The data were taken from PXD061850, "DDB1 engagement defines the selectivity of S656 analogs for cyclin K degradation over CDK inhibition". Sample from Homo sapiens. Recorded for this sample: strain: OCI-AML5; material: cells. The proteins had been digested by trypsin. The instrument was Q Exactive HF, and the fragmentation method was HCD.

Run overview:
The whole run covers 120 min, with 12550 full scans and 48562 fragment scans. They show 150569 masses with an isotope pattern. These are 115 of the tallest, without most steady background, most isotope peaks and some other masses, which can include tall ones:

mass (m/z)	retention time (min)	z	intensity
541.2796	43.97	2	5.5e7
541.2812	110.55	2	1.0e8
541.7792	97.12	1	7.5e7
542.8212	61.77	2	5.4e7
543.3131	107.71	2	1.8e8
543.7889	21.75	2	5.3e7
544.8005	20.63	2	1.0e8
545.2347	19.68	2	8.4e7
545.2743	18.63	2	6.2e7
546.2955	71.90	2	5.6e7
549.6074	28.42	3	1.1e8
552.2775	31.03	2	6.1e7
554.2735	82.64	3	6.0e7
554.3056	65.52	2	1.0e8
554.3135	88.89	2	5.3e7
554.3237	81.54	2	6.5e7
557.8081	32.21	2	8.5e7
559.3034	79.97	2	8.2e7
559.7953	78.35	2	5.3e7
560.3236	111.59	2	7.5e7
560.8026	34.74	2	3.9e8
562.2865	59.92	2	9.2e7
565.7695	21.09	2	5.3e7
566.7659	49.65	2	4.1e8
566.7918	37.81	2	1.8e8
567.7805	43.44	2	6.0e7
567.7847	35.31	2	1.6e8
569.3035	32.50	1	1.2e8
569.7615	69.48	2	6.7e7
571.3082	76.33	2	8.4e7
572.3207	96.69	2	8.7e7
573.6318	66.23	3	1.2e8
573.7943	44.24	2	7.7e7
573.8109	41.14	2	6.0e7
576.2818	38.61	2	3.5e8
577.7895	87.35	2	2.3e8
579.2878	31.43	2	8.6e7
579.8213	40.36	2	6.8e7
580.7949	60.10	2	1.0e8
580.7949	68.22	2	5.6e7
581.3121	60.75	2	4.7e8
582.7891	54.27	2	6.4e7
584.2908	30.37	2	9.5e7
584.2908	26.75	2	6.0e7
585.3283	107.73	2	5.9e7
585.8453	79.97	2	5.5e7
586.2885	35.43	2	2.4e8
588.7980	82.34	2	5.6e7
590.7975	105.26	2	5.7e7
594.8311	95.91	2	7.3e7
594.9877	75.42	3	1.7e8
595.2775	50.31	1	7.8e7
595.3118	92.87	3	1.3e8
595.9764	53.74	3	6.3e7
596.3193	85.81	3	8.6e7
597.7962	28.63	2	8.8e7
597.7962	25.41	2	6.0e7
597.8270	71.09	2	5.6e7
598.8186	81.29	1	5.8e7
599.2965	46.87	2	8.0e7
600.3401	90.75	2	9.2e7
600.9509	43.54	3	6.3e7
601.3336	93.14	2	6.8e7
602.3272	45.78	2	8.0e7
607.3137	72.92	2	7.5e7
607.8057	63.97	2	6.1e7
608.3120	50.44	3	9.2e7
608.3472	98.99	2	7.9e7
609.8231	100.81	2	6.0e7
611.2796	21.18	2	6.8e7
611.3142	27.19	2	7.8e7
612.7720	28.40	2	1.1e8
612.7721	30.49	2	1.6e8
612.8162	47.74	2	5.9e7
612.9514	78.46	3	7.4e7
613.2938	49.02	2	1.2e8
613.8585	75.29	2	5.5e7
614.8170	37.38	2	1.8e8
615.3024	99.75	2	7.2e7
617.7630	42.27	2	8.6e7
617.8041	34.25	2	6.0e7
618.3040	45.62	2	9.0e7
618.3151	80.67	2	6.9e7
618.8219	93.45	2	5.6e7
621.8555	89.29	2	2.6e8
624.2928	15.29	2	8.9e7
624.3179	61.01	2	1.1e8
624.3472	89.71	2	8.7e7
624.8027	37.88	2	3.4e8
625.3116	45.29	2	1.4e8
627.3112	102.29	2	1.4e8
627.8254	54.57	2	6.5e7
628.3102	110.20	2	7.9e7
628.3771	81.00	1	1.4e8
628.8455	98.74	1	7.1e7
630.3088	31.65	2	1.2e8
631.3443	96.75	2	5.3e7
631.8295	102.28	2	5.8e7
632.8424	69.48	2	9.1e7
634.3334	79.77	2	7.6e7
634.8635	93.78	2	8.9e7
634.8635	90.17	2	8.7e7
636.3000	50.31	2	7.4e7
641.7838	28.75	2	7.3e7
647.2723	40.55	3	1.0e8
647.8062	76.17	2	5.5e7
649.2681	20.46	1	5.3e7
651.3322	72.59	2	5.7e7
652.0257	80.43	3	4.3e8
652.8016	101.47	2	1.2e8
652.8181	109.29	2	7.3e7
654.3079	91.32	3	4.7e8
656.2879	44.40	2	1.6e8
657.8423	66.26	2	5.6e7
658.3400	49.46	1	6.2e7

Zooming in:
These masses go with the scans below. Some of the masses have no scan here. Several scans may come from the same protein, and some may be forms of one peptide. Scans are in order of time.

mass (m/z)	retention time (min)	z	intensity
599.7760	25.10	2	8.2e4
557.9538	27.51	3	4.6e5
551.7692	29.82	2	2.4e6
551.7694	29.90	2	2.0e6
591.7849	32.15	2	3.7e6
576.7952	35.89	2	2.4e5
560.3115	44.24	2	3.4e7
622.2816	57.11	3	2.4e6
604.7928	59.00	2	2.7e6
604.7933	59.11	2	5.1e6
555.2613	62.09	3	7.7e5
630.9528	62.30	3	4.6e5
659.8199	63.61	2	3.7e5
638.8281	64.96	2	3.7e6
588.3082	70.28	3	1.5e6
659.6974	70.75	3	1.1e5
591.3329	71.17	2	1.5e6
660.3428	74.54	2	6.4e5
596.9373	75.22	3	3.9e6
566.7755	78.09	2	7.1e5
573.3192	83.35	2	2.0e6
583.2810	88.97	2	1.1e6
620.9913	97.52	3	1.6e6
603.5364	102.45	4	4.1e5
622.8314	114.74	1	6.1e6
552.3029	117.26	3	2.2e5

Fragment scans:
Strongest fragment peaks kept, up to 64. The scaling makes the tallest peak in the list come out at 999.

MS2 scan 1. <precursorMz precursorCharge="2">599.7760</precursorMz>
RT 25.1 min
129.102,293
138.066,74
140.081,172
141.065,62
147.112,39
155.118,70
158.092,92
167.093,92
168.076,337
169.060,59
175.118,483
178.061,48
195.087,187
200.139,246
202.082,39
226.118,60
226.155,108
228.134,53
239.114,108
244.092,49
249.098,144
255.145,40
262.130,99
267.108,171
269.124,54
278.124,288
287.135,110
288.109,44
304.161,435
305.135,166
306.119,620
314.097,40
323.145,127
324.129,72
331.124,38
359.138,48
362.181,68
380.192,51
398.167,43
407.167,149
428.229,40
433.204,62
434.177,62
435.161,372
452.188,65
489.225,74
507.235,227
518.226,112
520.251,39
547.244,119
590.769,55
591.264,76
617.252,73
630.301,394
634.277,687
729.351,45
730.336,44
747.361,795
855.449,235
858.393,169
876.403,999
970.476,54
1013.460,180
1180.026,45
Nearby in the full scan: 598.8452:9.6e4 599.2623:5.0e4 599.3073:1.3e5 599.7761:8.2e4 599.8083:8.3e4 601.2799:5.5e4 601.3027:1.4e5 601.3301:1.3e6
Assigned peaks: y1 (175.118), y2 (304.161), y3 (433.204), y4 (547.244), y5 (634.277), y6 (747.361), y7 (876.403), y8 (1013.460), y8++ (507.235), b3 (323.145), b4 (452.188), y2-NH3 (287.135), y5-NH3 (617.252), y6-H2O (729.351), y6-NH3 (730.336), y7-H2O (858.393), b2-H2O (168.076), b2-NH3 (169.060), b3-H2O (305.135), b3-NH3 (306.119), b4-H2O (434.177), b4-NH3 (435.161), a2 (158.092), precursor-H2O++ (590.769), precursor-NH3++ (591.264), internal-GH-CO (167.093), internal-GH (195.087), internal-SN (202.082), internal-HE-CO (239.114), internal-NE (244.092), internal-HE-H2O (249.098), internal-HE (267.108), internal-GHE (324.129), internal-SNE (331.124), internal-HEL-H2O (362.181), internal-HEL (380.192)
Leading candidate: QGHELSNEER [99%]
Protein: 14-3-3 protein beta/alpha (YWHAB, P31946)

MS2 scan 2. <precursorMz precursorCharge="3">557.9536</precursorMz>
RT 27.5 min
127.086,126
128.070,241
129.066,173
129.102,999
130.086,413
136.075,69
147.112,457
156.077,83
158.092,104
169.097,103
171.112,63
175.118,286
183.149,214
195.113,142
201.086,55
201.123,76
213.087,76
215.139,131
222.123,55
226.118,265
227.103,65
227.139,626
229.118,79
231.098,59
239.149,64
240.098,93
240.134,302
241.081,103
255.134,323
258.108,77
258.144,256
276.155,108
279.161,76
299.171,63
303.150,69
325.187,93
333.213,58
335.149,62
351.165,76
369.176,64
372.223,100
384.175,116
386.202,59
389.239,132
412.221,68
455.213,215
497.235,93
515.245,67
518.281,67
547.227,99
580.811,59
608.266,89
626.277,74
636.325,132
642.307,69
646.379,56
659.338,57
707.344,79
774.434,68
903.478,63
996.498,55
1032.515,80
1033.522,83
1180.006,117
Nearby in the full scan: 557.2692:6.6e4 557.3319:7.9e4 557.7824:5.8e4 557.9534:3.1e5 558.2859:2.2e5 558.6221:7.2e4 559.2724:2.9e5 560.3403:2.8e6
Assigned peaks: y1 (147.112), y2 (276.155), y3 (389.239), y4 (518.281), y5 (646.379), y6 (774.434), y7 (903.478), y8 (1032.515), y9++ (580.811), b2 (255.134), b3 (384.175), b10++ (642.307), y1-H2O (129.102), y1-NH3 (130.086), y2-H2O (258.144), y10-NH3++ (636.325), a2 (227.139), internal-EQK (386.202), internal-EEQK (515.245), y8 isotope (1033.522)
Leading candidate: [Delta:H(2)C(2)]-VEEQKEEQKELEK [85%] or another sequence or form [15%]
Protein: Cell division cycle and apoptosis regulator protein 1 (CCAR1, Q8IX12)

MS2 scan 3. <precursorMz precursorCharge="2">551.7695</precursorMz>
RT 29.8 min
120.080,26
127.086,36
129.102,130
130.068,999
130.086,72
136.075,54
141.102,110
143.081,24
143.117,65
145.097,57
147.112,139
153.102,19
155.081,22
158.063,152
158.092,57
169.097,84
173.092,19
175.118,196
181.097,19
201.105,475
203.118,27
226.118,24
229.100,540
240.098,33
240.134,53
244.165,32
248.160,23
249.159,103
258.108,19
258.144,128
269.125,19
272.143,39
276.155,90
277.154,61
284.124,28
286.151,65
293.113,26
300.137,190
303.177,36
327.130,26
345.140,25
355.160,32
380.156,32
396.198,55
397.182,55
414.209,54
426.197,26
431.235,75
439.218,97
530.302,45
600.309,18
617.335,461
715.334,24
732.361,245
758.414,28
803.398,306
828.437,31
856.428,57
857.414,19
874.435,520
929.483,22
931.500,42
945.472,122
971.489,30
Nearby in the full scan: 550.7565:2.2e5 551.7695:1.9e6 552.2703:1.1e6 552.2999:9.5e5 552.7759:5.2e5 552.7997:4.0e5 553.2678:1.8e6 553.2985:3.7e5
Assigned peaks: y1 (175.118), y2 (303.177), y3 (431.235), y4 (530.302), y5 (617.335), y6 (732.361), y7 (803.398), y8 (874.435), y9 (945.472), b1 (158.063), b2 (229.100), b3 (300.137), y1-NH3 (158.092), y2-NH3 (286.151), y3-NH3 (414.209), y5-NH3 (600.309), y6-NH3 (715.334), y8-H2O (856.428), y8-NH3 (857.414), a1 (130.068), a2 (201.105), a3 (272.143), internal-AA (143.081), internal-AAD (258.108), internal-AADS (345.140)
Leading candidate: [Delta:H(2)C(2)]-MAAADSVQQR [90%]
Protein: Serine/arginine repetitive matrix protein 1 (SRRM1, Q8IYB3)

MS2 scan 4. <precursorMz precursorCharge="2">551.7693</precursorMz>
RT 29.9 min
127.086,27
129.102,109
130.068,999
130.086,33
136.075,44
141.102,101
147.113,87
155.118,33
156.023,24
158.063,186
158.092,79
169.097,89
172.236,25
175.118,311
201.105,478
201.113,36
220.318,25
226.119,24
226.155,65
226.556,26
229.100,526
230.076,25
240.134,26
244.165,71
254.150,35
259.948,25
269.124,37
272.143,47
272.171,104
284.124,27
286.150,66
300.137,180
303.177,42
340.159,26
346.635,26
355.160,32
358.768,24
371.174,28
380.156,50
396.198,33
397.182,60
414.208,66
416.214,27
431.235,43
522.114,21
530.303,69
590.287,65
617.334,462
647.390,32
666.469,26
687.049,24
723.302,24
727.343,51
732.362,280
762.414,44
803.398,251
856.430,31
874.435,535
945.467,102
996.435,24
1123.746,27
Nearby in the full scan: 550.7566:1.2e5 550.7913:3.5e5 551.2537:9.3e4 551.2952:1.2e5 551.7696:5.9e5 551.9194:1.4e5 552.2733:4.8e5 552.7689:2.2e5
The same precursor as scan 3 and at about the same time. Shared peaks include scan 3's y2, y3, y4, y5, y6, y7, y8 and y9.
Assigned peaks: y1 (175.118), y2 (303.177), y3 (431.235), y4 (530.303), y5 (617.334), y6 (732.362), y7 (803.398), y8 (874.435), y9 (945.467), b1 (158.063), b2 (229.100), b3 (300.137), b4 (371.174), y1-NH3 (158.092), y2-NH3 (286.150), y3-NH3 (414.208), y8-H2O (856.430), a1 (130.068), a2 (201.105), a3 (272.143)
Leading candidate: [Delta:H(2)C(2)]-MAAADSVQQR [90%]
Protein: Serine/arginine repetitive matrix protein 1 (SRRM1, Q8IYB3)

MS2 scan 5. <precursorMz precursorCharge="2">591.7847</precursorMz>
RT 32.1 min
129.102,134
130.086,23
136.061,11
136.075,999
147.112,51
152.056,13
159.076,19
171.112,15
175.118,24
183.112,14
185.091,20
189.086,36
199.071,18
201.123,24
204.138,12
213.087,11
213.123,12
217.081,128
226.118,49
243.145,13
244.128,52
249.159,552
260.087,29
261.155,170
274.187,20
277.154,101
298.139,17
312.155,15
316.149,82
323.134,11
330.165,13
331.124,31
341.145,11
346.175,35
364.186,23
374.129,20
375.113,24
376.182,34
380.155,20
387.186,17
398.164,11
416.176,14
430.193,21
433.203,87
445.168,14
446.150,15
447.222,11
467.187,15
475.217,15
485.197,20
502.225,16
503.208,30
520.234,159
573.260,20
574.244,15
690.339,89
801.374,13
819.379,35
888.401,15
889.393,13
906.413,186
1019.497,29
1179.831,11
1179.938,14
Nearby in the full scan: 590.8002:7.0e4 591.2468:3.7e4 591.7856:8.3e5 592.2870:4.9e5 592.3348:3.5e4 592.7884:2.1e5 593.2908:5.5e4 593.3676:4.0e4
Assigned peaks: y1 (147.112), y2 (261.155), y3 (376.182), y4 (433.203), y5 (520.234), y7 (690.339), y8 (819.379), y9 (906.413), y10 (1019.497), b2 (277.154), b3 (364.186), y1-H2O (129.102), y1-NH3 (130.086), y2-H2O (243.145), y2-NH3 (244.128), y4-NH3 (416.176), y5-H2O (502.225), y5-NH3 (503.208), y6-H2O (573.260), y6-NH3 (574.244), y8-H2O (801.374), y9-H2O (888.401), y9-NH3 (889.393), b3-H2O (346.175), b4-H2O (475.217), a2 (249.159), internal-AS (159.076), internal-VA (171.112), internal-LS-H2O (183.112), internal-SE-CO (189.086), internal-SE-H2O (199.071), internal-LS (201.123), internal-SE (217.081), internal-SGD (260.087), internal-SEV-H2O (298.139), internal-LSE-H2O (312.155), internal-SEV (316.149), internal-LSE (330.165), internal-ASGD (331.124), internal-SGDN (374.129), internal-SEVA (387.186), immonium Y (136.075)
Leading candidate: YLSEVASGDNK [99%]
Protein: 14-3-3 protein beta/alpha (YWHAB, P31946)

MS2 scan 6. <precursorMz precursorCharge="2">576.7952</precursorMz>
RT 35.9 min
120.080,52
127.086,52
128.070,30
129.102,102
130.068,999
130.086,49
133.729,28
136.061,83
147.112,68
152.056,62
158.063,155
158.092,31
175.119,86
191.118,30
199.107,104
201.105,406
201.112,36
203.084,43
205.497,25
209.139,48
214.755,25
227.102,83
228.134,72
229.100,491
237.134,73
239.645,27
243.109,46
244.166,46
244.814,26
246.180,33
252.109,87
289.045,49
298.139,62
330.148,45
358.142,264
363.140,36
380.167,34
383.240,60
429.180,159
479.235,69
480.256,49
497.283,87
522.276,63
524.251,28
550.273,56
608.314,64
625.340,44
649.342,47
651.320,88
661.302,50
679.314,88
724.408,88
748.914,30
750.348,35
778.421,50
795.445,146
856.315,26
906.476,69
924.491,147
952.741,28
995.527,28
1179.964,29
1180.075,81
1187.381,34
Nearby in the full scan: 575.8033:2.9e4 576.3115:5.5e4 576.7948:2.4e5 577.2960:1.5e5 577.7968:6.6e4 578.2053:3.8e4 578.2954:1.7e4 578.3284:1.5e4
Assigned peaks: y1 (147.112), y2 (246.180), y3 (383.240), y4 (497.283), y5 (625.340), y6 (724.408), y7 (795.445), y8 (924.491), y9 (995.527), b1 (158.063), b2 (229.100), b3 (358.142), b4 (429.180), y1-H2O (129.102), y1-NH3 (130.086), y4-NH3 (480.256), y5-NH3 (608.314), y7-NH3 (778.421), y8-H2O (906.476), a1 (130.068), a2 (201.105), a3 (330.148), internal-HV-CO (209.139), internal-VQ (228.134), internal-HV (237.134), internal-QN (243.109), internal-NH (252.109), internal-QNH (380.167), internal-VQNH (479.235)
Leading candidate: [Delta:H(2)C(2)]-MAEAVQNHVK [90%]
Protein: Thioredoxin reductase 2, mitochondrial (TXNRD2, Q9NNW7)

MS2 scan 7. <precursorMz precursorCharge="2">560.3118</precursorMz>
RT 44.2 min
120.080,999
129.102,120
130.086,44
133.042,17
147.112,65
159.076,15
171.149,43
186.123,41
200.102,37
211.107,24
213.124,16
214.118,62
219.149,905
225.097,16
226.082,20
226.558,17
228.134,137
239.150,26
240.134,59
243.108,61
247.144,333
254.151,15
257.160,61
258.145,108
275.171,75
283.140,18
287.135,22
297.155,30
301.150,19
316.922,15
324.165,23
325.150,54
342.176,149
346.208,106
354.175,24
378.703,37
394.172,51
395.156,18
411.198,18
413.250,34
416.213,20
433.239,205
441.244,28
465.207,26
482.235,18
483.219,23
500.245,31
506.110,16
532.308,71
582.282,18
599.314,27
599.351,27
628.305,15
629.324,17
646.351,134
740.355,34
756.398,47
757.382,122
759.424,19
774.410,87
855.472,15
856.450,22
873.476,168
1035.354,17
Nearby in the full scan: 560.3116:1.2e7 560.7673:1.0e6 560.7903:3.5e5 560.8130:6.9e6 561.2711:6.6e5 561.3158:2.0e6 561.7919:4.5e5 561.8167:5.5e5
Assigned peaks: y1 (147.112), y2 (275.171), y4 (433.239), y5 (532.308), y6 (646.351), y8 (873.476), b2 (247.144), b3 (346.208), b7 (774.410), y1-H2O (129.102), y1-NH3 (130.086), y2-H2O (257.160), y2-NH3 (258.145), y4-NH3 (416.213), y6-NH3 (629.324), y7-H2O++ (378.703), y8-H2O (855.472), y8-NH3 (856.450), b7-H2O (756.398), b7-NH3 (757.382), a2 (219.149), internal-SA (159.076), internal-NV-CO (186.123), internal-AQ (200.102), internal-NV (214.118), internal-VQ (228.134), internal-QN (243.108), internal-NVS-H2O (283.140), internal-SAQ (287.135), internal-NVS (301.150), internal-VQN (342.176), internal-VVQN (441.244), immonium F (120.080)
Leading candidate: FVVQNVSAQK [99%]
Protein: Heat shock protein 105 kDa (HSPH1, Q92598)

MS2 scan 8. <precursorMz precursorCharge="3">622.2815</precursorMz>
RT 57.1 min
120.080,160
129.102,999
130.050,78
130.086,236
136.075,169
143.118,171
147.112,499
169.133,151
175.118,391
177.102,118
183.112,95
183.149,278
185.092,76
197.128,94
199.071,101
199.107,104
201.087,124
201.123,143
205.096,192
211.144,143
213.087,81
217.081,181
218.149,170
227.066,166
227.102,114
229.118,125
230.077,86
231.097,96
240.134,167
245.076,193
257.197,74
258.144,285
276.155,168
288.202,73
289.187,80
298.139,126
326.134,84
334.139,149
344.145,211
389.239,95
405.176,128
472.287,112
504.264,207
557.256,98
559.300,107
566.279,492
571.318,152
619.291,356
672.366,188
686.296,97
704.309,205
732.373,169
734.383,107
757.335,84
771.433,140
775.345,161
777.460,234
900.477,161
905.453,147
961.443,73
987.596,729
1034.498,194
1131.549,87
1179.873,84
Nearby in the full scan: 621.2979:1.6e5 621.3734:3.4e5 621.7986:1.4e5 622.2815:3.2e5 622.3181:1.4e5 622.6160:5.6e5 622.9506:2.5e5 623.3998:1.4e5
Assigned peaks: y1 (147.112), y2 (276.155), y3 (389.239), y4 (504.264), y5 (619.291), y6 (732.373), y8 (961.443), b2 (258.144), b6 (704.309), b7 (775.345), y1-H2O (129.102), y1-NH3 (130.086), b2-H2O (240.134), b5-H2O (557.256), b6-H2O (686.296), b6-NH3++ (344.145), b7-H2O (757.335)
Leading candidate: KETESEAEDNLDDLEK [99%]
Protein: Serine/arginine repetitive matrix protein 1 (SRRM1, Q8IYB3)

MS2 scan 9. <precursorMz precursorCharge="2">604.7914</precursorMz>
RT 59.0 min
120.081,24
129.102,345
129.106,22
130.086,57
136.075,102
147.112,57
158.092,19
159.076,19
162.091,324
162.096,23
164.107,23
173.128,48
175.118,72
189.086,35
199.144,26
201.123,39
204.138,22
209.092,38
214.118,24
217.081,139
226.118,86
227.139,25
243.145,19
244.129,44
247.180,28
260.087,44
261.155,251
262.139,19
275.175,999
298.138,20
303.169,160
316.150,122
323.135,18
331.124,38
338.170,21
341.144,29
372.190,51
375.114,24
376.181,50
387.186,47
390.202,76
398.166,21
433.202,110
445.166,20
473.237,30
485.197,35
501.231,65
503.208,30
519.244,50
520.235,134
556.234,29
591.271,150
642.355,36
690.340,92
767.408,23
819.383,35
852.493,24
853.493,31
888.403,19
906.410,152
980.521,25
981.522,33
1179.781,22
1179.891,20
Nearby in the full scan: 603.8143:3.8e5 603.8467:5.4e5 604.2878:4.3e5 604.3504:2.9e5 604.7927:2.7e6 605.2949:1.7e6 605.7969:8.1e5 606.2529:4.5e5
Compared with scan 5, the neutral mass is about 26.01 Da heavier. Shared peaks include scan 5's y1, y2, y3, y4, y5, y7, y8 and y9. Moved by the same mass: that scan's b2 to 303.169, b3 to 390.202.
Assigned peaks: y1 (147.112), y2 (261.155), y3 (376.181), y4 (433.202), y5 (520.235), y6 (591.271), y7 (690.340), y8 (819.383), y9 (906.410), b2 (303.169), b3 (390.202), b4 (519.244), y1-H2O (129.102), y1-NH3 (130.086), y2-H2O (243.145), y2-NH3 (244.129), y5-NH3 (503.208), y9-H2O (888.403), b3-H2O (372.190), b4-H2O (501.231), a1 (162.091), a2 (275.175), internal-AS (159.076), internal-LS-CO (173.128), internal-SE-CO (189.086), internal-LS (201.123), internal-SE (217.081), internal-SGD (260.087), internal-SEV-H2O (298.138), internal-SEV (316.150), internal-ASGD (331.124), internal-SEVA (387.186), immonium Y (136.075)
Leading candidate: [Delta:H(2)C(2)]-YLSEVASGDNK [85%] or another sequence or form [15%]
Protein: 14-3-3 protein beta/alpha (YWHAB, P31946)

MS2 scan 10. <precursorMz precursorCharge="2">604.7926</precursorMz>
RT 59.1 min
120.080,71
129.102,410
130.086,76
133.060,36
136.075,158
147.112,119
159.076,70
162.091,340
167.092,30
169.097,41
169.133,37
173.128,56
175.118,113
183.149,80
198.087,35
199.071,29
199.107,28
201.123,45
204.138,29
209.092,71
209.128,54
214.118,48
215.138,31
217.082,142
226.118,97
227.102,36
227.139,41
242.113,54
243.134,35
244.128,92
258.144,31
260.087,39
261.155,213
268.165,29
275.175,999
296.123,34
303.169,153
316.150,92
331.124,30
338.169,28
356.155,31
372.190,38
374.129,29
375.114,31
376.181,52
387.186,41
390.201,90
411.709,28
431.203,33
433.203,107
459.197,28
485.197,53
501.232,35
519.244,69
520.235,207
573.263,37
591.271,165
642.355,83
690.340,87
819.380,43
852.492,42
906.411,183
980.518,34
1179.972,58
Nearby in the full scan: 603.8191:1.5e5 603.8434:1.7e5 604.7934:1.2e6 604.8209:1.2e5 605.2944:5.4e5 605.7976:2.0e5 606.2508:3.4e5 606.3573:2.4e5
Same precursor as scan 9 and at about the same time. Shared peaks include scan 9's y2, y3, y4, y5, y6, y7, y8 and y9.
Assigned peaks: y1 (147.112), y2 (261.155), y3 (376.181), y4 (433.203), y5 (520.235), y6 (591.271), y7 (690.340), y8 (819.380), y9 (906.411), b2 (303.169), b3 (390.201), b4 (519.244), y1-H2O (129.102), y1-NH3 (130.086), y2-NH3 (244.128), y6-H2O (573.263), b3-H2O (372.190), b4-H2O (501.232), a1 (162.091), a2 (275.175), internal-AS (159.076), internal-LS-CO (173.128), internal-SE-H2O (199.071), internal-LS (201.123), internal-SE (217.082), internal-VAS (258.144), internal-SGD (260.087), internal-SEV (316.150), internal-ASGD (331.124), internal-SGDN (374.129), internal-SEVA (387.186), immonium Y (136.075)
Leading candidate: [Delta:H(2)C(2)]-YLSEVASGDNK [90%]
Protein: 14-3-3 protein beta/alpha (YWHAB, P31946)

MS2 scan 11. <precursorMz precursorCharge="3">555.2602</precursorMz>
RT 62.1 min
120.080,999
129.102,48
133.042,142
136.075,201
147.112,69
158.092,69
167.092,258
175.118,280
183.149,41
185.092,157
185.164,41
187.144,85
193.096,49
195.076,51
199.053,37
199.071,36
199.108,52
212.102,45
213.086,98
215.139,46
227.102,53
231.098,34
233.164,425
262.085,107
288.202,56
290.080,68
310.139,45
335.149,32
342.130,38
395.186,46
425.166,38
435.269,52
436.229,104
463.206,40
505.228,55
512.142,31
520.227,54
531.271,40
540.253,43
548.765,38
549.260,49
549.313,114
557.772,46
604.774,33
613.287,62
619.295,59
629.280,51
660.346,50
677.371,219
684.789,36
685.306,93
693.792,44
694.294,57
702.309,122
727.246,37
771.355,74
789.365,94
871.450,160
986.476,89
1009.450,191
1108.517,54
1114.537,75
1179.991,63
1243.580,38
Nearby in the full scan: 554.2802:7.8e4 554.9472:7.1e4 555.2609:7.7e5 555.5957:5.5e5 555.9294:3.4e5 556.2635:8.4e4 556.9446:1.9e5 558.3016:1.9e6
Assigned peaks: y1 (175.118), y2 (288.202), y3 (435.269), y4 (549.313), y5 (677.371), y6 (871.450), y6++ (436.229), y7 (986.476), y8 (1114.537), y8++ (557.772), y9 (1243.580), y10++ (702.309), y1-NH3 (158.092), y5-NH3 (660.346), y8-H2O++ (548.765), y9-H2O++ (613.287), y10-NH3++ (693.792), a2 (233.164), precursor-H2O+++ (549.260), internal-C[Carbamidomethyl]E-CO (262.085), internal-C[Carbamidomethyl]E (290.080), immonium F (120.080), immonium C(cam) (133.042), y10-NH3++ isotope (694.294)
Leading candidate: FIC[Carbamidomethyl]EQDH[Carbamidomethyl]QNFLR [90%]
Protein: Heat shock protein 105 kDa (HSPH1, Q92598)

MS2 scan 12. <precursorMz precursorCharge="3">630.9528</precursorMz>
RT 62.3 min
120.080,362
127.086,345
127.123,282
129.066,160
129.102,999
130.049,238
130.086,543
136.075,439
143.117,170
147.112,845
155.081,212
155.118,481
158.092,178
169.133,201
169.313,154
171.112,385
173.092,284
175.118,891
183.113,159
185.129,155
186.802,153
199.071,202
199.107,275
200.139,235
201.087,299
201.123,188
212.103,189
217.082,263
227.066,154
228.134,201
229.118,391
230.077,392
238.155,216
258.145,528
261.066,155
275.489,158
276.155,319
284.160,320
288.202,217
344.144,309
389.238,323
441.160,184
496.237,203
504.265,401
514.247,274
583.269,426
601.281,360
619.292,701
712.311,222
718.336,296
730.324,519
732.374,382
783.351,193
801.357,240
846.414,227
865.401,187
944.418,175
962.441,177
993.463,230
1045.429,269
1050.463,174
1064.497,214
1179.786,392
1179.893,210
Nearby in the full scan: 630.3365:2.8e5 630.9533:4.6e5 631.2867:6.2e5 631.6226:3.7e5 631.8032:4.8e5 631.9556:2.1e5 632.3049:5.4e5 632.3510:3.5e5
Against scan 8, the neutral mass is about 26.01 Da heavier. Shared peaks include that scan's y1, y2, y3, y4, y5 and y6. Shifted by that mass: that scan's b2 to 284.160, b6 to 730.324, b7 to 801.357.
Assigned peaks: y1 (147.112), y2 (276.155), y3 (389.238), y4 (504.265), y5 (619.292), y6 (732.374), y7 (846.414), b1 (155.118), b2 (284.160), b4 (514.247), b5 (601.281), b6 (730.324), b7 (801.357), b9 (1045.429), y1-H2O (129.102), y1-NH3 (130.086), y2-H2O (258.145), y8-NH3 (944.418), b4-H2O (496.237), b5-H2O (583.269), b6-H2O (712.311), b7-H2O (783.351), a1 (127.123), internal-EA-CO (173.092), internal-ES-H2O (199.071), internal-NL-CO (200.139), internal-EA (201.087), internal-LD-CO (201.123), internal-ES (217.082), internal-NL (228.134), internal-LD (229.118), internal-DN (230.077), internal-LDD (344.144)
Leading candidate: [Delta:H(2)C(2)]-KETESEAEDNLDDLEK [90%]
Protein: Serine/arginine repetitive matrix protein 1 (SRRM1, Q8IYB3)

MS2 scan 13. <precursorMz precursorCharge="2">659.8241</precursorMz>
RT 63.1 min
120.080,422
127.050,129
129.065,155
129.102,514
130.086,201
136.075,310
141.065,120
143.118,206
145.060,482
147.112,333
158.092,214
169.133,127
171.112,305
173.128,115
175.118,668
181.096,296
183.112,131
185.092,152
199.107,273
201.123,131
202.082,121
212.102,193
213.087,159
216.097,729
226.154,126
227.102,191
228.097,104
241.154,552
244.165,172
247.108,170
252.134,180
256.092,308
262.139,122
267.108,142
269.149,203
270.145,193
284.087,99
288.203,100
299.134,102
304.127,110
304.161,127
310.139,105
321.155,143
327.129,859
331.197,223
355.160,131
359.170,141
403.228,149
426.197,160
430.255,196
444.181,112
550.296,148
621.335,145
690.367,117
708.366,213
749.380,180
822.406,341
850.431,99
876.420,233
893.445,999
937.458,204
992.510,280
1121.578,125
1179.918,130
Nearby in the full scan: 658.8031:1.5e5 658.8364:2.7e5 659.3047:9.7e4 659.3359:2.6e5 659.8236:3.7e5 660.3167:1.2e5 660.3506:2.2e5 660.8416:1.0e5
Assigned peaks: no assignments
Leading candidate: no reliable match

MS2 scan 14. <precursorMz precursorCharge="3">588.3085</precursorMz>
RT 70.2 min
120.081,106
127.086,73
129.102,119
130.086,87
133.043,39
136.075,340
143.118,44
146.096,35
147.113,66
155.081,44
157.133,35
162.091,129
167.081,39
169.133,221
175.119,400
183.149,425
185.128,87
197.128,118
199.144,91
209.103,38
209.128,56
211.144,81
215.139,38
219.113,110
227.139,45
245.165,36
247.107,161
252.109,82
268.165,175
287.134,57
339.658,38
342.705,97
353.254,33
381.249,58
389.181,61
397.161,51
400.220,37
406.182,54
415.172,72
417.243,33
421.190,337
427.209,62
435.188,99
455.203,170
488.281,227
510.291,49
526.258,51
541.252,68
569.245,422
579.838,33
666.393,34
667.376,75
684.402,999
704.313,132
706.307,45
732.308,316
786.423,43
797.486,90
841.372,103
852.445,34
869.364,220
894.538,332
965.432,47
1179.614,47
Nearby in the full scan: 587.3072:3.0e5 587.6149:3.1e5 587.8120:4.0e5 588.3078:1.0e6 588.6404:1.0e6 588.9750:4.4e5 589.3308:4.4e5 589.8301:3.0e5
Assigned peaks: y1 (175.119), y3 (417.243), y3++ (209.128), y4 (488.281), y6 (684.402), y6++ (342.705), y7 (797.486), y8 (894.538), b2 (247.107), b4 (455.203), b5 (569.245), b6 (732.308), b7 (869.364), b7++ (435.188), y2-NH3 (287.134), y3-NH3 (400.220), y6-H2O (666.393), y6-NH3 (667.376), a1 (162.091), a2 (219.113), a4 (427.209), a5 (541.252), a6 (704.313), a7 (841.372), internal-AL-CO (157.133), internal-PV-CO (169.133), internal-PL-CO (183.149), internal-AL (185.128), internal-PV (197.128), internal-AH (209.103), internal-PL (211.144), internal-HN (252.109), internal-PVA (268.165), internal-LPVA (381.249), internal-HNY (415.172), internal-PVALE (510.291), immonium Y (136.075)
Leading candidate: [Delta:H(2)C(2)]-YGAHNYHPLPVALER [90%]
Protein: Ornithine aminotransferase, mitochondrial (OAT, P04181)

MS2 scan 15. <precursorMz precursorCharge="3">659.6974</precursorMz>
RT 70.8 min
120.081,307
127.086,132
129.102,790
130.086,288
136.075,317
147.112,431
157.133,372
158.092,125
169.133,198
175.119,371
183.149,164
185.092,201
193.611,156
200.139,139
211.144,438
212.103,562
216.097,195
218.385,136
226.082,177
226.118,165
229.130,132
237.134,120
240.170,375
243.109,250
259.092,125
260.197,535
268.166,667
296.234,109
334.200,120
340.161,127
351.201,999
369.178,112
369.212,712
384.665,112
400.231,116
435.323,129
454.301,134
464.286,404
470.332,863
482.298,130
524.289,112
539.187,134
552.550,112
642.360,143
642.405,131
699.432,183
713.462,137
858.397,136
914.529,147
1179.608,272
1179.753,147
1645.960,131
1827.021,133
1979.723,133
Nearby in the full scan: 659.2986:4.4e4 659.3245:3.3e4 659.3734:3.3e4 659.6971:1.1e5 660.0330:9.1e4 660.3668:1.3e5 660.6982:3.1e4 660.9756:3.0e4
Assigned peaks: y1 (147.112), y2 (260.197), y4 (470.332), y6 (699.432), y8 (914.529), b2 (268.166), b3 (369.212), b4 (482.298), y1-H2O (129.102), y1-NH3 (130.086), b3-H2O (351.201), b4-H2O (464.286), a2 (240.170), a4 (454.301), internal-LP-CO (183.149), internal-LP (211.144), internal-PN (212.103), internal-QS (216.097), internal-QP (226.118), internal-NQ (243.109), internal-PNQ (340.161)
Leading candidate: [Delta:H(2)C(2)]-IQTLPNQNQSQTQPLLK [90%]
Protein: Cell division cycle and apoptosis regulator protein 1 (CCAR1, Q8IX12)

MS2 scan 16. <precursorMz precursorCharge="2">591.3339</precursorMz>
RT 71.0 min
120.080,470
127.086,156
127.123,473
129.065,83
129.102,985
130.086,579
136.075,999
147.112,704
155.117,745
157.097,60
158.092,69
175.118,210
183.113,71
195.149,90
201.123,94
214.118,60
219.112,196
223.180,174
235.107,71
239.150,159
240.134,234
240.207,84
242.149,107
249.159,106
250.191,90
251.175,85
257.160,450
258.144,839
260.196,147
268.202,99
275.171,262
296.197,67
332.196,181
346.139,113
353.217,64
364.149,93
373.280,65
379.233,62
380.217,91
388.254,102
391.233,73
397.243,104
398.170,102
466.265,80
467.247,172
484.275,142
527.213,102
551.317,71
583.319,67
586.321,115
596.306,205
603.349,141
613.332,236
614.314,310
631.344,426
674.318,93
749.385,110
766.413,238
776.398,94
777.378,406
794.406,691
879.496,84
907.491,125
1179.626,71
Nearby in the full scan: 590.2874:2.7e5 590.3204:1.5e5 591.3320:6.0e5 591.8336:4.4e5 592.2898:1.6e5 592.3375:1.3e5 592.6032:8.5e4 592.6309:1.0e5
Assigned peaks: y1 (147.112), y2 (275.171), y3 (388.254), y4 (551.317), b1 (155.117), b2 (268.202), b3 (397.243), b4 (484.275), b5 (631.344), b6 (794.406), b7 (907.491), y1-H2O (129.102), y1-NH3 (130.086), y2-H2O (257.160), y2-NH3 (258.144), b2-H2O (250.191), b2-NH3 (251.175), b3-H2O (379.233), b3-NH3 (380.217), b4-H2O (466.265), b4-NH3 (467.247), b5-H2O (613.332), b5-NH3 (614.314), b6-H2O (776.398), b6-NH3 (777.378), a1 (127.123), a2 (240.207), a5 (603.349), a6 (766.413), a7 (879.496), internal-SF (235.107), internal-IQ (242.149), internal-ESF-H2O (346.139), internal-ESF (364.149), internal-SFY (398.170), internal-ESFY (527.213), immonium F (120.080), immonium Y (136.075)
Leading candidate: [Delta:H(2)C(2)]-KLESFYIQK [90%]
Protein: Beta-hexosaminidase subunit beta (HEXB, P07686)

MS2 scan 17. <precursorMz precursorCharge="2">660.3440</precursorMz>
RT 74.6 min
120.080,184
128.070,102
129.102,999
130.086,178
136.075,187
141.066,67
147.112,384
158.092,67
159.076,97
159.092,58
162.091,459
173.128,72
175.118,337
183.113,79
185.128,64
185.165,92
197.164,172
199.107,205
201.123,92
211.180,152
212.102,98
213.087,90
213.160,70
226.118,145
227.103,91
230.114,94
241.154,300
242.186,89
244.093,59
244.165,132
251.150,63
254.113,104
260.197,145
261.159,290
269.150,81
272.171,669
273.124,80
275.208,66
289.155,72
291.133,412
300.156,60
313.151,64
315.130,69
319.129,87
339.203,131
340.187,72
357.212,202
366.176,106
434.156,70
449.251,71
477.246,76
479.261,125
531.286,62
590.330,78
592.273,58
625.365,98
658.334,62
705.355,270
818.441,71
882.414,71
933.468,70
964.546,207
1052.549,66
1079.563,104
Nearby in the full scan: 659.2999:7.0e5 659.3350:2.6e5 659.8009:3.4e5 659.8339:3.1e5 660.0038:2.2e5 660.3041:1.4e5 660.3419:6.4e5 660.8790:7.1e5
Assigned peaks: y1 (147.112), y2 (275.208), b2 (319.129), b3 (434.156), y1-H2O (129.102), y1-NH3 (130.086), a1 (128.070), a2 (291.133), immonium Y (136.075)
Leading candidate: [Delta:H(2)C(2)]-EYDQALADLKK [15%] or KAEGLDLASC[Carbamidomethyl]VR with an M+1 precursor [15%] or another sequence or form [70%]
More than one peptide fits the precursor and some of the fragments.
Protein: Peptidyl-prolyl cis-trans isomerase D (PPID, Q08752), if the peptide is right

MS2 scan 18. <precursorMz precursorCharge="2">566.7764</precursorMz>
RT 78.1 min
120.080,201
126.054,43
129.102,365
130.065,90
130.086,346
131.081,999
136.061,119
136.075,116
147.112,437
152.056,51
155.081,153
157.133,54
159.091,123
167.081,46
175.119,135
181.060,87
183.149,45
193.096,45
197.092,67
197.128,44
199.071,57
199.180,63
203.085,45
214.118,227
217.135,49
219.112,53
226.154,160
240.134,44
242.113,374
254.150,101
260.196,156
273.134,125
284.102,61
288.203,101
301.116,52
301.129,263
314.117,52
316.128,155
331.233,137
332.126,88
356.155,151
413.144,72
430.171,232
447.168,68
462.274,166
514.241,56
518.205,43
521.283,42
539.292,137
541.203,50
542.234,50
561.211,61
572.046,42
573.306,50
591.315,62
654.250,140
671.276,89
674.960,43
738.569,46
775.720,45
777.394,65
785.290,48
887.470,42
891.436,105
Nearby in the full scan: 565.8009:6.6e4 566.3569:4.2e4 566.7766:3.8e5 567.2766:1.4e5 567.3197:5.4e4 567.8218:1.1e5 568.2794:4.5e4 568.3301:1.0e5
Assigned peaks: y1 (147.112), y2 (260.196), y3 (331.233), y4 (462.274), y5 (591.315), y6 (777.394), y7 (891.436), b2 (242.113), b3 (356.155), b4 (542.234), b5 (671.276), y1-H2O (129.102), y1-NH3 (130.086), y5-H2O (573.306), b5-NH3 (654.250), b6-NH3 (785.290), a2 (214.118), a4 (514.241), internal-EMA-H2O (314.117), internal-EMA (332.126), internal-NWE (430.171), internal-WEM (447.168), internal-WEMA (518.205), internal-NWEM (561.211), immonium W (159.091)
Leading candidate: [Delta:H(2)C(2)]-SQNWEMAIK [90%]
Protein: Peptidyl-prolyl cis-trans isomerase D (PPID, Q08752)

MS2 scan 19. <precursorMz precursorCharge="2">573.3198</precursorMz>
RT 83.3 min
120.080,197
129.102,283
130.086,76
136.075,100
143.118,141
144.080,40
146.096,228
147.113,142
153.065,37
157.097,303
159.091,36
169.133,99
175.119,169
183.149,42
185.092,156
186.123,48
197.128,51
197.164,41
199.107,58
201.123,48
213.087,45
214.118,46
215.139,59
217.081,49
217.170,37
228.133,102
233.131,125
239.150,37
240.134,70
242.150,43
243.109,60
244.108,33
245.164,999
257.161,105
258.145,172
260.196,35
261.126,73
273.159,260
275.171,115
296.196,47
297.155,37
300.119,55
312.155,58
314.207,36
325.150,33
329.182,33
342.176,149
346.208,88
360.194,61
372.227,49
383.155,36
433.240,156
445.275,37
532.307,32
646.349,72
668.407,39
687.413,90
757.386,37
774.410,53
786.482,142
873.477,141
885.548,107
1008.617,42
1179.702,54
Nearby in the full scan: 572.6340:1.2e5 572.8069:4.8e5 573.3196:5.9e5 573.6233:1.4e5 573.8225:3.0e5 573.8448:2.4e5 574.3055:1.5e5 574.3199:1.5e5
Compared with scan 7, the neutral mass is about 26.02 Da heavier. The peaks in common include that scan's y1, y2, y4, y5, y6 and y8. Shifted by that mass: scan 7's b2 to 273.159, b3 to 372.227.
Assigned peaks: y1 (147.113), y2 (275.171), y3 (346.208), y4 (433.240), y5 (532.307), y6 (646.349), y7 (774.410), y8 (873.477), b2 (273.159), b3 (372.227), y1-H2O (129.102), y1-NH3 (130.086), y2-H2O (257.161), y2-NH3 (258.145), y3-NH3 (329.182), y7-NH3 (757.386), a1 (146.096), a2 (245.164), internal-NV-CO (186.123), internal-NV (214.118), internal-VQ (228.133), internal-QN (243.109), internal-VQN (342.176), immonium F (120.080)
Leading candidate: [Delta:H(2)C(2)]-FVVQNVSAQK [85%] or another sequence or form [15%]
Protein: Heat shock protein 105 kDa (HSPH1, Q92598)

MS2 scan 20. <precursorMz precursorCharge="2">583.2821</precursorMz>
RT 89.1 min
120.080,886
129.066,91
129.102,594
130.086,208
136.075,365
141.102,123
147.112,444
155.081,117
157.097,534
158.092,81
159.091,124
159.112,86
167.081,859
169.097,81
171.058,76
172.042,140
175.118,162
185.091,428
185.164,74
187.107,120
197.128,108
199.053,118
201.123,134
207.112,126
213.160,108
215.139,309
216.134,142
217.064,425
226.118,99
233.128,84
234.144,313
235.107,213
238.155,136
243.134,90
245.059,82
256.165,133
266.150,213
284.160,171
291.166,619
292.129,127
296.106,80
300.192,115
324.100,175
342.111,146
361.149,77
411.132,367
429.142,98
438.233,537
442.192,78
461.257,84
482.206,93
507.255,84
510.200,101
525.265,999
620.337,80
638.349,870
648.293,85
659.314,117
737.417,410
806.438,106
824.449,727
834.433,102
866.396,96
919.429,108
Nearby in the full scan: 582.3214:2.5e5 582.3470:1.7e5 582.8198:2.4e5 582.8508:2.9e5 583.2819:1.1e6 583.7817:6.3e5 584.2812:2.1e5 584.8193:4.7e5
Assigned peaks: y1 (147.112), y2 (234.144), y3 (291.166), y4 (438.233), y5 (525.265), y6 (638.349), y7 (737.417), y8 (824.449), y9++ (461.257), b2 (245.059), b3 (342.111), b4 (429.142), y1-H2O (129.102), y1-NH3 (130.086), y2-H2O (216.134), y5-H2O (507.255), y6-H2O (620.337), y8-H2O (806.438), b3-H2O (324.100), b4-H2O (411.132), b5-H2O (510.200), a2 (217.064), internal-PS-CO (157.097), internal-SV-CO (159.112), internal-PS-H2O (167.081), internal-SV-H2O (169.097), internal-PS (185.091), internal-VI-CO (185.164), internal-SV (187.107), internal-IS (201.123), internal-SF-CO (207.112), internal-VI (213.160), internal-SF (235.107), internal-PSV-H2O (266.150), internal-PSV (284.160), internal-SFG (292.129), internal-SVI (300.192), immonium F (120.080)
Leading candidate: C[Pyro-carbamidomethyl]TPSVISFGSK [75%] or another sequence or form [25%]
Protein: Heat shock protein 105 kDa (HSPH1, Q92598), if the peptide is right

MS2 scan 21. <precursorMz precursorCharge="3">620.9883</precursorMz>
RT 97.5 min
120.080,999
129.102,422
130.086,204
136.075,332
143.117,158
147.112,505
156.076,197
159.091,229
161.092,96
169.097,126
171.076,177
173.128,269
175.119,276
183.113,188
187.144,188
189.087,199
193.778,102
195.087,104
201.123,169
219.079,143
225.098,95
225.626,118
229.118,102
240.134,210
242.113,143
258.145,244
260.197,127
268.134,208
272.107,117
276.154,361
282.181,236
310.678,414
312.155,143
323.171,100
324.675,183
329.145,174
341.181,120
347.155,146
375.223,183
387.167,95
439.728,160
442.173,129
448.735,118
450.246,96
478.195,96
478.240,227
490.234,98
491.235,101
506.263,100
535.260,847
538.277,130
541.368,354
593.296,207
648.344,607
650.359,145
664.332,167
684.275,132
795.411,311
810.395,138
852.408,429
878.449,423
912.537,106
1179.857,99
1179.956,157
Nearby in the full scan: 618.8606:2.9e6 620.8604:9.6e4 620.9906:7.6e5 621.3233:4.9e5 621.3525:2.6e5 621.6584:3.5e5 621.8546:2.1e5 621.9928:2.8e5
Assigned peaks: y1 (147.112), y2 (276.154), y3 (375.223), y4 (506.263), y5 (593.296), y6 (664.332), y8 (852.408), b2 (240.134), b3 (341.181), b4 (478.240), b5 (535.260), b5++ (268.134), b6 (648.344), b6++ (324.675), b7 (795.411), b8++ (448.735), y1-H2O (129.102), y1-NH3 (130.086), y2-H2O (258.145), b3-H2O (323.171), b8-H2O (878.449), b8-H2O++ (439.728), a4 (450.246), internal-ST-CO (161.092), internal-ST-H2O (171.076), internal-IS-CO (173.128), internal-IS-H2O (183.113), internal-ST (189.087), internal-HG (195.087), internal-IS (201.123), internal-SM (219.079), internal-VE (229.118), internal-STAS (347.155), immonium F (120.080)
Leading candidate: [Delta:H(2)C(2)]-VNTHGIFTISTASMVEK [90%]
Protein: Heat shock protein 105 kDa (HSPH1, Q92598)

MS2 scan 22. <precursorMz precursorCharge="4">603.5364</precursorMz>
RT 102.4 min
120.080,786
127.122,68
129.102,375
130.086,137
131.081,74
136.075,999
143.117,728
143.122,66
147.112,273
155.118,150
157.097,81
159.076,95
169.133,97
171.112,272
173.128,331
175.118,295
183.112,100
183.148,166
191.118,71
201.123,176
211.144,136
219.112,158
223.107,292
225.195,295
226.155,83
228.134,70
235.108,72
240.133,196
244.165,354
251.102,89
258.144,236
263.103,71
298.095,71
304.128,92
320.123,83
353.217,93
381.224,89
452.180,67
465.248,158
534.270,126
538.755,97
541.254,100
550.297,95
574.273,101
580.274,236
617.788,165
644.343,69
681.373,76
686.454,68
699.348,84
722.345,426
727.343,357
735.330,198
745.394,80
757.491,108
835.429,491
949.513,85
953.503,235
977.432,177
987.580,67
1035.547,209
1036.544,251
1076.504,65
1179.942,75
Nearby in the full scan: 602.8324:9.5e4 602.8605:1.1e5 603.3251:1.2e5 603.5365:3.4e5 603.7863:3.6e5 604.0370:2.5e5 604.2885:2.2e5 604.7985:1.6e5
Assigned peaks: y1 (147.112), y2 (244.165), y3 (381.224), y3++ (191.118), y4 (541.254), y6 (735.330), y8 (977.432), y9 (1076.504), y9++ (538.755), y10++ (574.273), y11++ (617.788), b1 (155.118), b3 (465.248), b4 (580.274), b5 (727.343), y1-H2O (129.102), y1-NH3 (130.086), y2-H2O (226.155), a1 (127.122), a5 (699.348), internal-SAV-H2O (240.133), internal-SAV (258.144), immonium F (120.080), immonium Y (136.075)
Leading candidate: [Delta:H(2)C(2)]-KYFDFLSSYSAVNQGHC[Carbamidomethyl]HPK [85%] or another sequence or form [15%]
Protein: Ornithine aminotransferase, mitochondrial (OAT, P04181)

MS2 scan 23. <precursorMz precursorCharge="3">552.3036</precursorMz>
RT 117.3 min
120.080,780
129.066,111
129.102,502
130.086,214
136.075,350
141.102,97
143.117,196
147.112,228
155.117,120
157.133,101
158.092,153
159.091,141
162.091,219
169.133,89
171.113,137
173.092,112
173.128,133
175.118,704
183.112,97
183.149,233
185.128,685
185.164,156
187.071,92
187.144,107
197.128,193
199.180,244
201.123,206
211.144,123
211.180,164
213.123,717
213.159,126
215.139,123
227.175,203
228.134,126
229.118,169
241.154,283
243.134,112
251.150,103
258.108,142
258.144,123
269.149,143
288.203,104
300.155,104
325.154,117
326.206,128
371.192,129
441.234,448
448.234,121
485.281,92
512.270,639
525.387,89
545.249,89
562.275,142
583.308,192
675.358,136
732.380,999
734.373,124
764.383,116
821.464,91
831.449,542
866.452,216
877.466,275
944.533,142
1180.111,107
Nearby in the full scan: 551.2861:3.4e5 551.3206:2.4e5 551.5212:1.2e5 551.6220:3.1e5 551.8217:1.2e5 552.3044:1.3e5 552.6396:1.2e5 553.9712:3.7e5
Assigned peaks: y1 (175.118), y2 (288.203), y3 (448.234), y4 (562.275), y5 (675.358), y6 (732.380), y7 (831.449), y8 (944.533), b2 (213.123), b3 (326.206), b4 (441.234), b5 (512.270), b6 (583.308), y1-NH3 (158.092), y4-NH3 (545.249), a2 (185.128), internal-GL-CO (143.117), internal-GL (171.113), internal-VL-CO (185.164), internal-DA (187.071), internal-LD-CO (201.123), internal-VL (213.159), internal-LN (228.134), internal-LD (229.118), internal-DAA (258.108), internal-LDA (300.155), internal-LDAA (371.192)
Leading candidate: [Delta:H(2)C(2)]-SVLDAAQIVGLNC[Carbamidomethyl]LR [90%]
Protein: Heat shock protein 105 kDa (HSPH1, Q92598)

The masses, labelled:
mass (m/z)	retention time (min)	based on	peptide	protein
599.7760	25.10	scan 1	QGHELSNEER	YWHAB
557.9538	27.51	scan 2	[Delta:H(2)C(2)]-VEEQKEEQKELEK	CCAR1
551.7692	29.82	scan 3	[Delta:H(2)C(2)]-MAAADSVQQR	SRRM1
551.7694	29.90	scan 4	[Delta:H(2)C(2)]-MAAADSVQQR	SRRM1
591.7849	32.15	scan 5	YLSEVASGDNK	YWHAB
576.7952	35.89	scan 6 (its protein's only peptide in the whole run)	[Delta:H(2)C(2)]-MAEAVQNHVK	TXNRD2 (rests on one peptide)
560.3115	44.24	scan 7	FVVQNVSAQK	HSPH1
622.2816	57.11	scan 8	KETESEAEDNLDDLEK	SRRM1
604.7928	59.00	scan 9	[Delta:H(2)C(2)]-YLSEVASGDNK	YWHAB
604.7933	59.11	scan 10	[Delta:H(2)C(2)]-YLSEVASGDNK	YWHAB
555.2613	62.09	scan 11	FIC[Carbamidomethyl]EQDH[Carbamidomethyl]QNFLR	HSPH1
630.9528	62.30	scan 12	[Delta:H(2)C(2)]-KETESEAEDNLDDLEK	SRRM1
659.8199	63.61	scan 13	unlabelled	-
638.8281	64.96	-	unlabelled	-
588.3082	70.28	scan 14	[Delta:H(2)C(2)]-YGAHNYHPLPVALER	OAT
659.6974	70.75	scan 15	[Delta:H(2)C(2)]-IQTLPNQNQSQTQPLLK	CCAR1
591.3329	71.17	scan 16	[Delta:H(2)C(2)]-KLESFYIQK	HEXB
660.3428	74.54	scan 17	[Delta:H(2)C(2)]-EYDQALADLKK (only a guess)	PPID, if the peptide is right
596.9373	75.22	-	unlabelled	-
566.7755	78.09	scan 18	[Delta:H(2)C(2)]-SQNWEMAIK	PPID
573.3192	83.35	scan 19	[Delta:H(2)C(2)]-FVVQNVSAQK	HSPH1
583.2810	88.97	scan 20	C[Pyro-carbamidomethyl]TPSVISFGSK (uncertain)	HSPH1, if the peptide is right
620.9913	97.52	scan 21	[Delta:H(2)C(2)]-VNTHGIFTISTASMVEK	HSPH1
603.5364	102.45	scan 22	[Delta:H(2)C(2)]-KYFDFLSSYSAVNQGHC[Carbamidomethyl]HPK	OAT
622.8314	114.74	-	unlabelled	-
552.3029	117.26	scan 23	[Delta:H(2)C(2)]-SVLDAAQIVGLNC[Carbamidomethyl]LR	HSPH1

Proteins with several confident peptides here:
- Scans 1, 5, 9 and 10: 2 peptides of 14-3-3 protein beta/alpha (YWHAB, P31946). These scans cover residues 34-43 and 130-140 of its 246 residues.
- Scans 2 and 15: 2 peptides of Cell division cycle and apoptosis regulator protein 1 (CCAR1, Q8IX12). These scans cover residues 205-221 and 672-684 of its 1150 residues.
- Scans 3, 4, 8 and 12: 2 peptides of Serine/arginine repetitive matrix protein 1 (SRRM1, Q8IYB3). These scans cover residues 473-482 and 870-885 of its 904 residues.
- Scans 7, 11, 19, 21 and 23: 4 peptides of Heat shock protein 105 kDa (HSPH1, Q92598). These scans cover residues 155-169, 462-471, 484-500 and 656-667 of its 858 residues. Scan 20 may belong here too.
- Scans 14 and 22: 2 peptides of Ornithine aminotransferase, mitochondrial (OAT, P04181). These scans cover residues 50-64 and 77-96 of its 439 residues.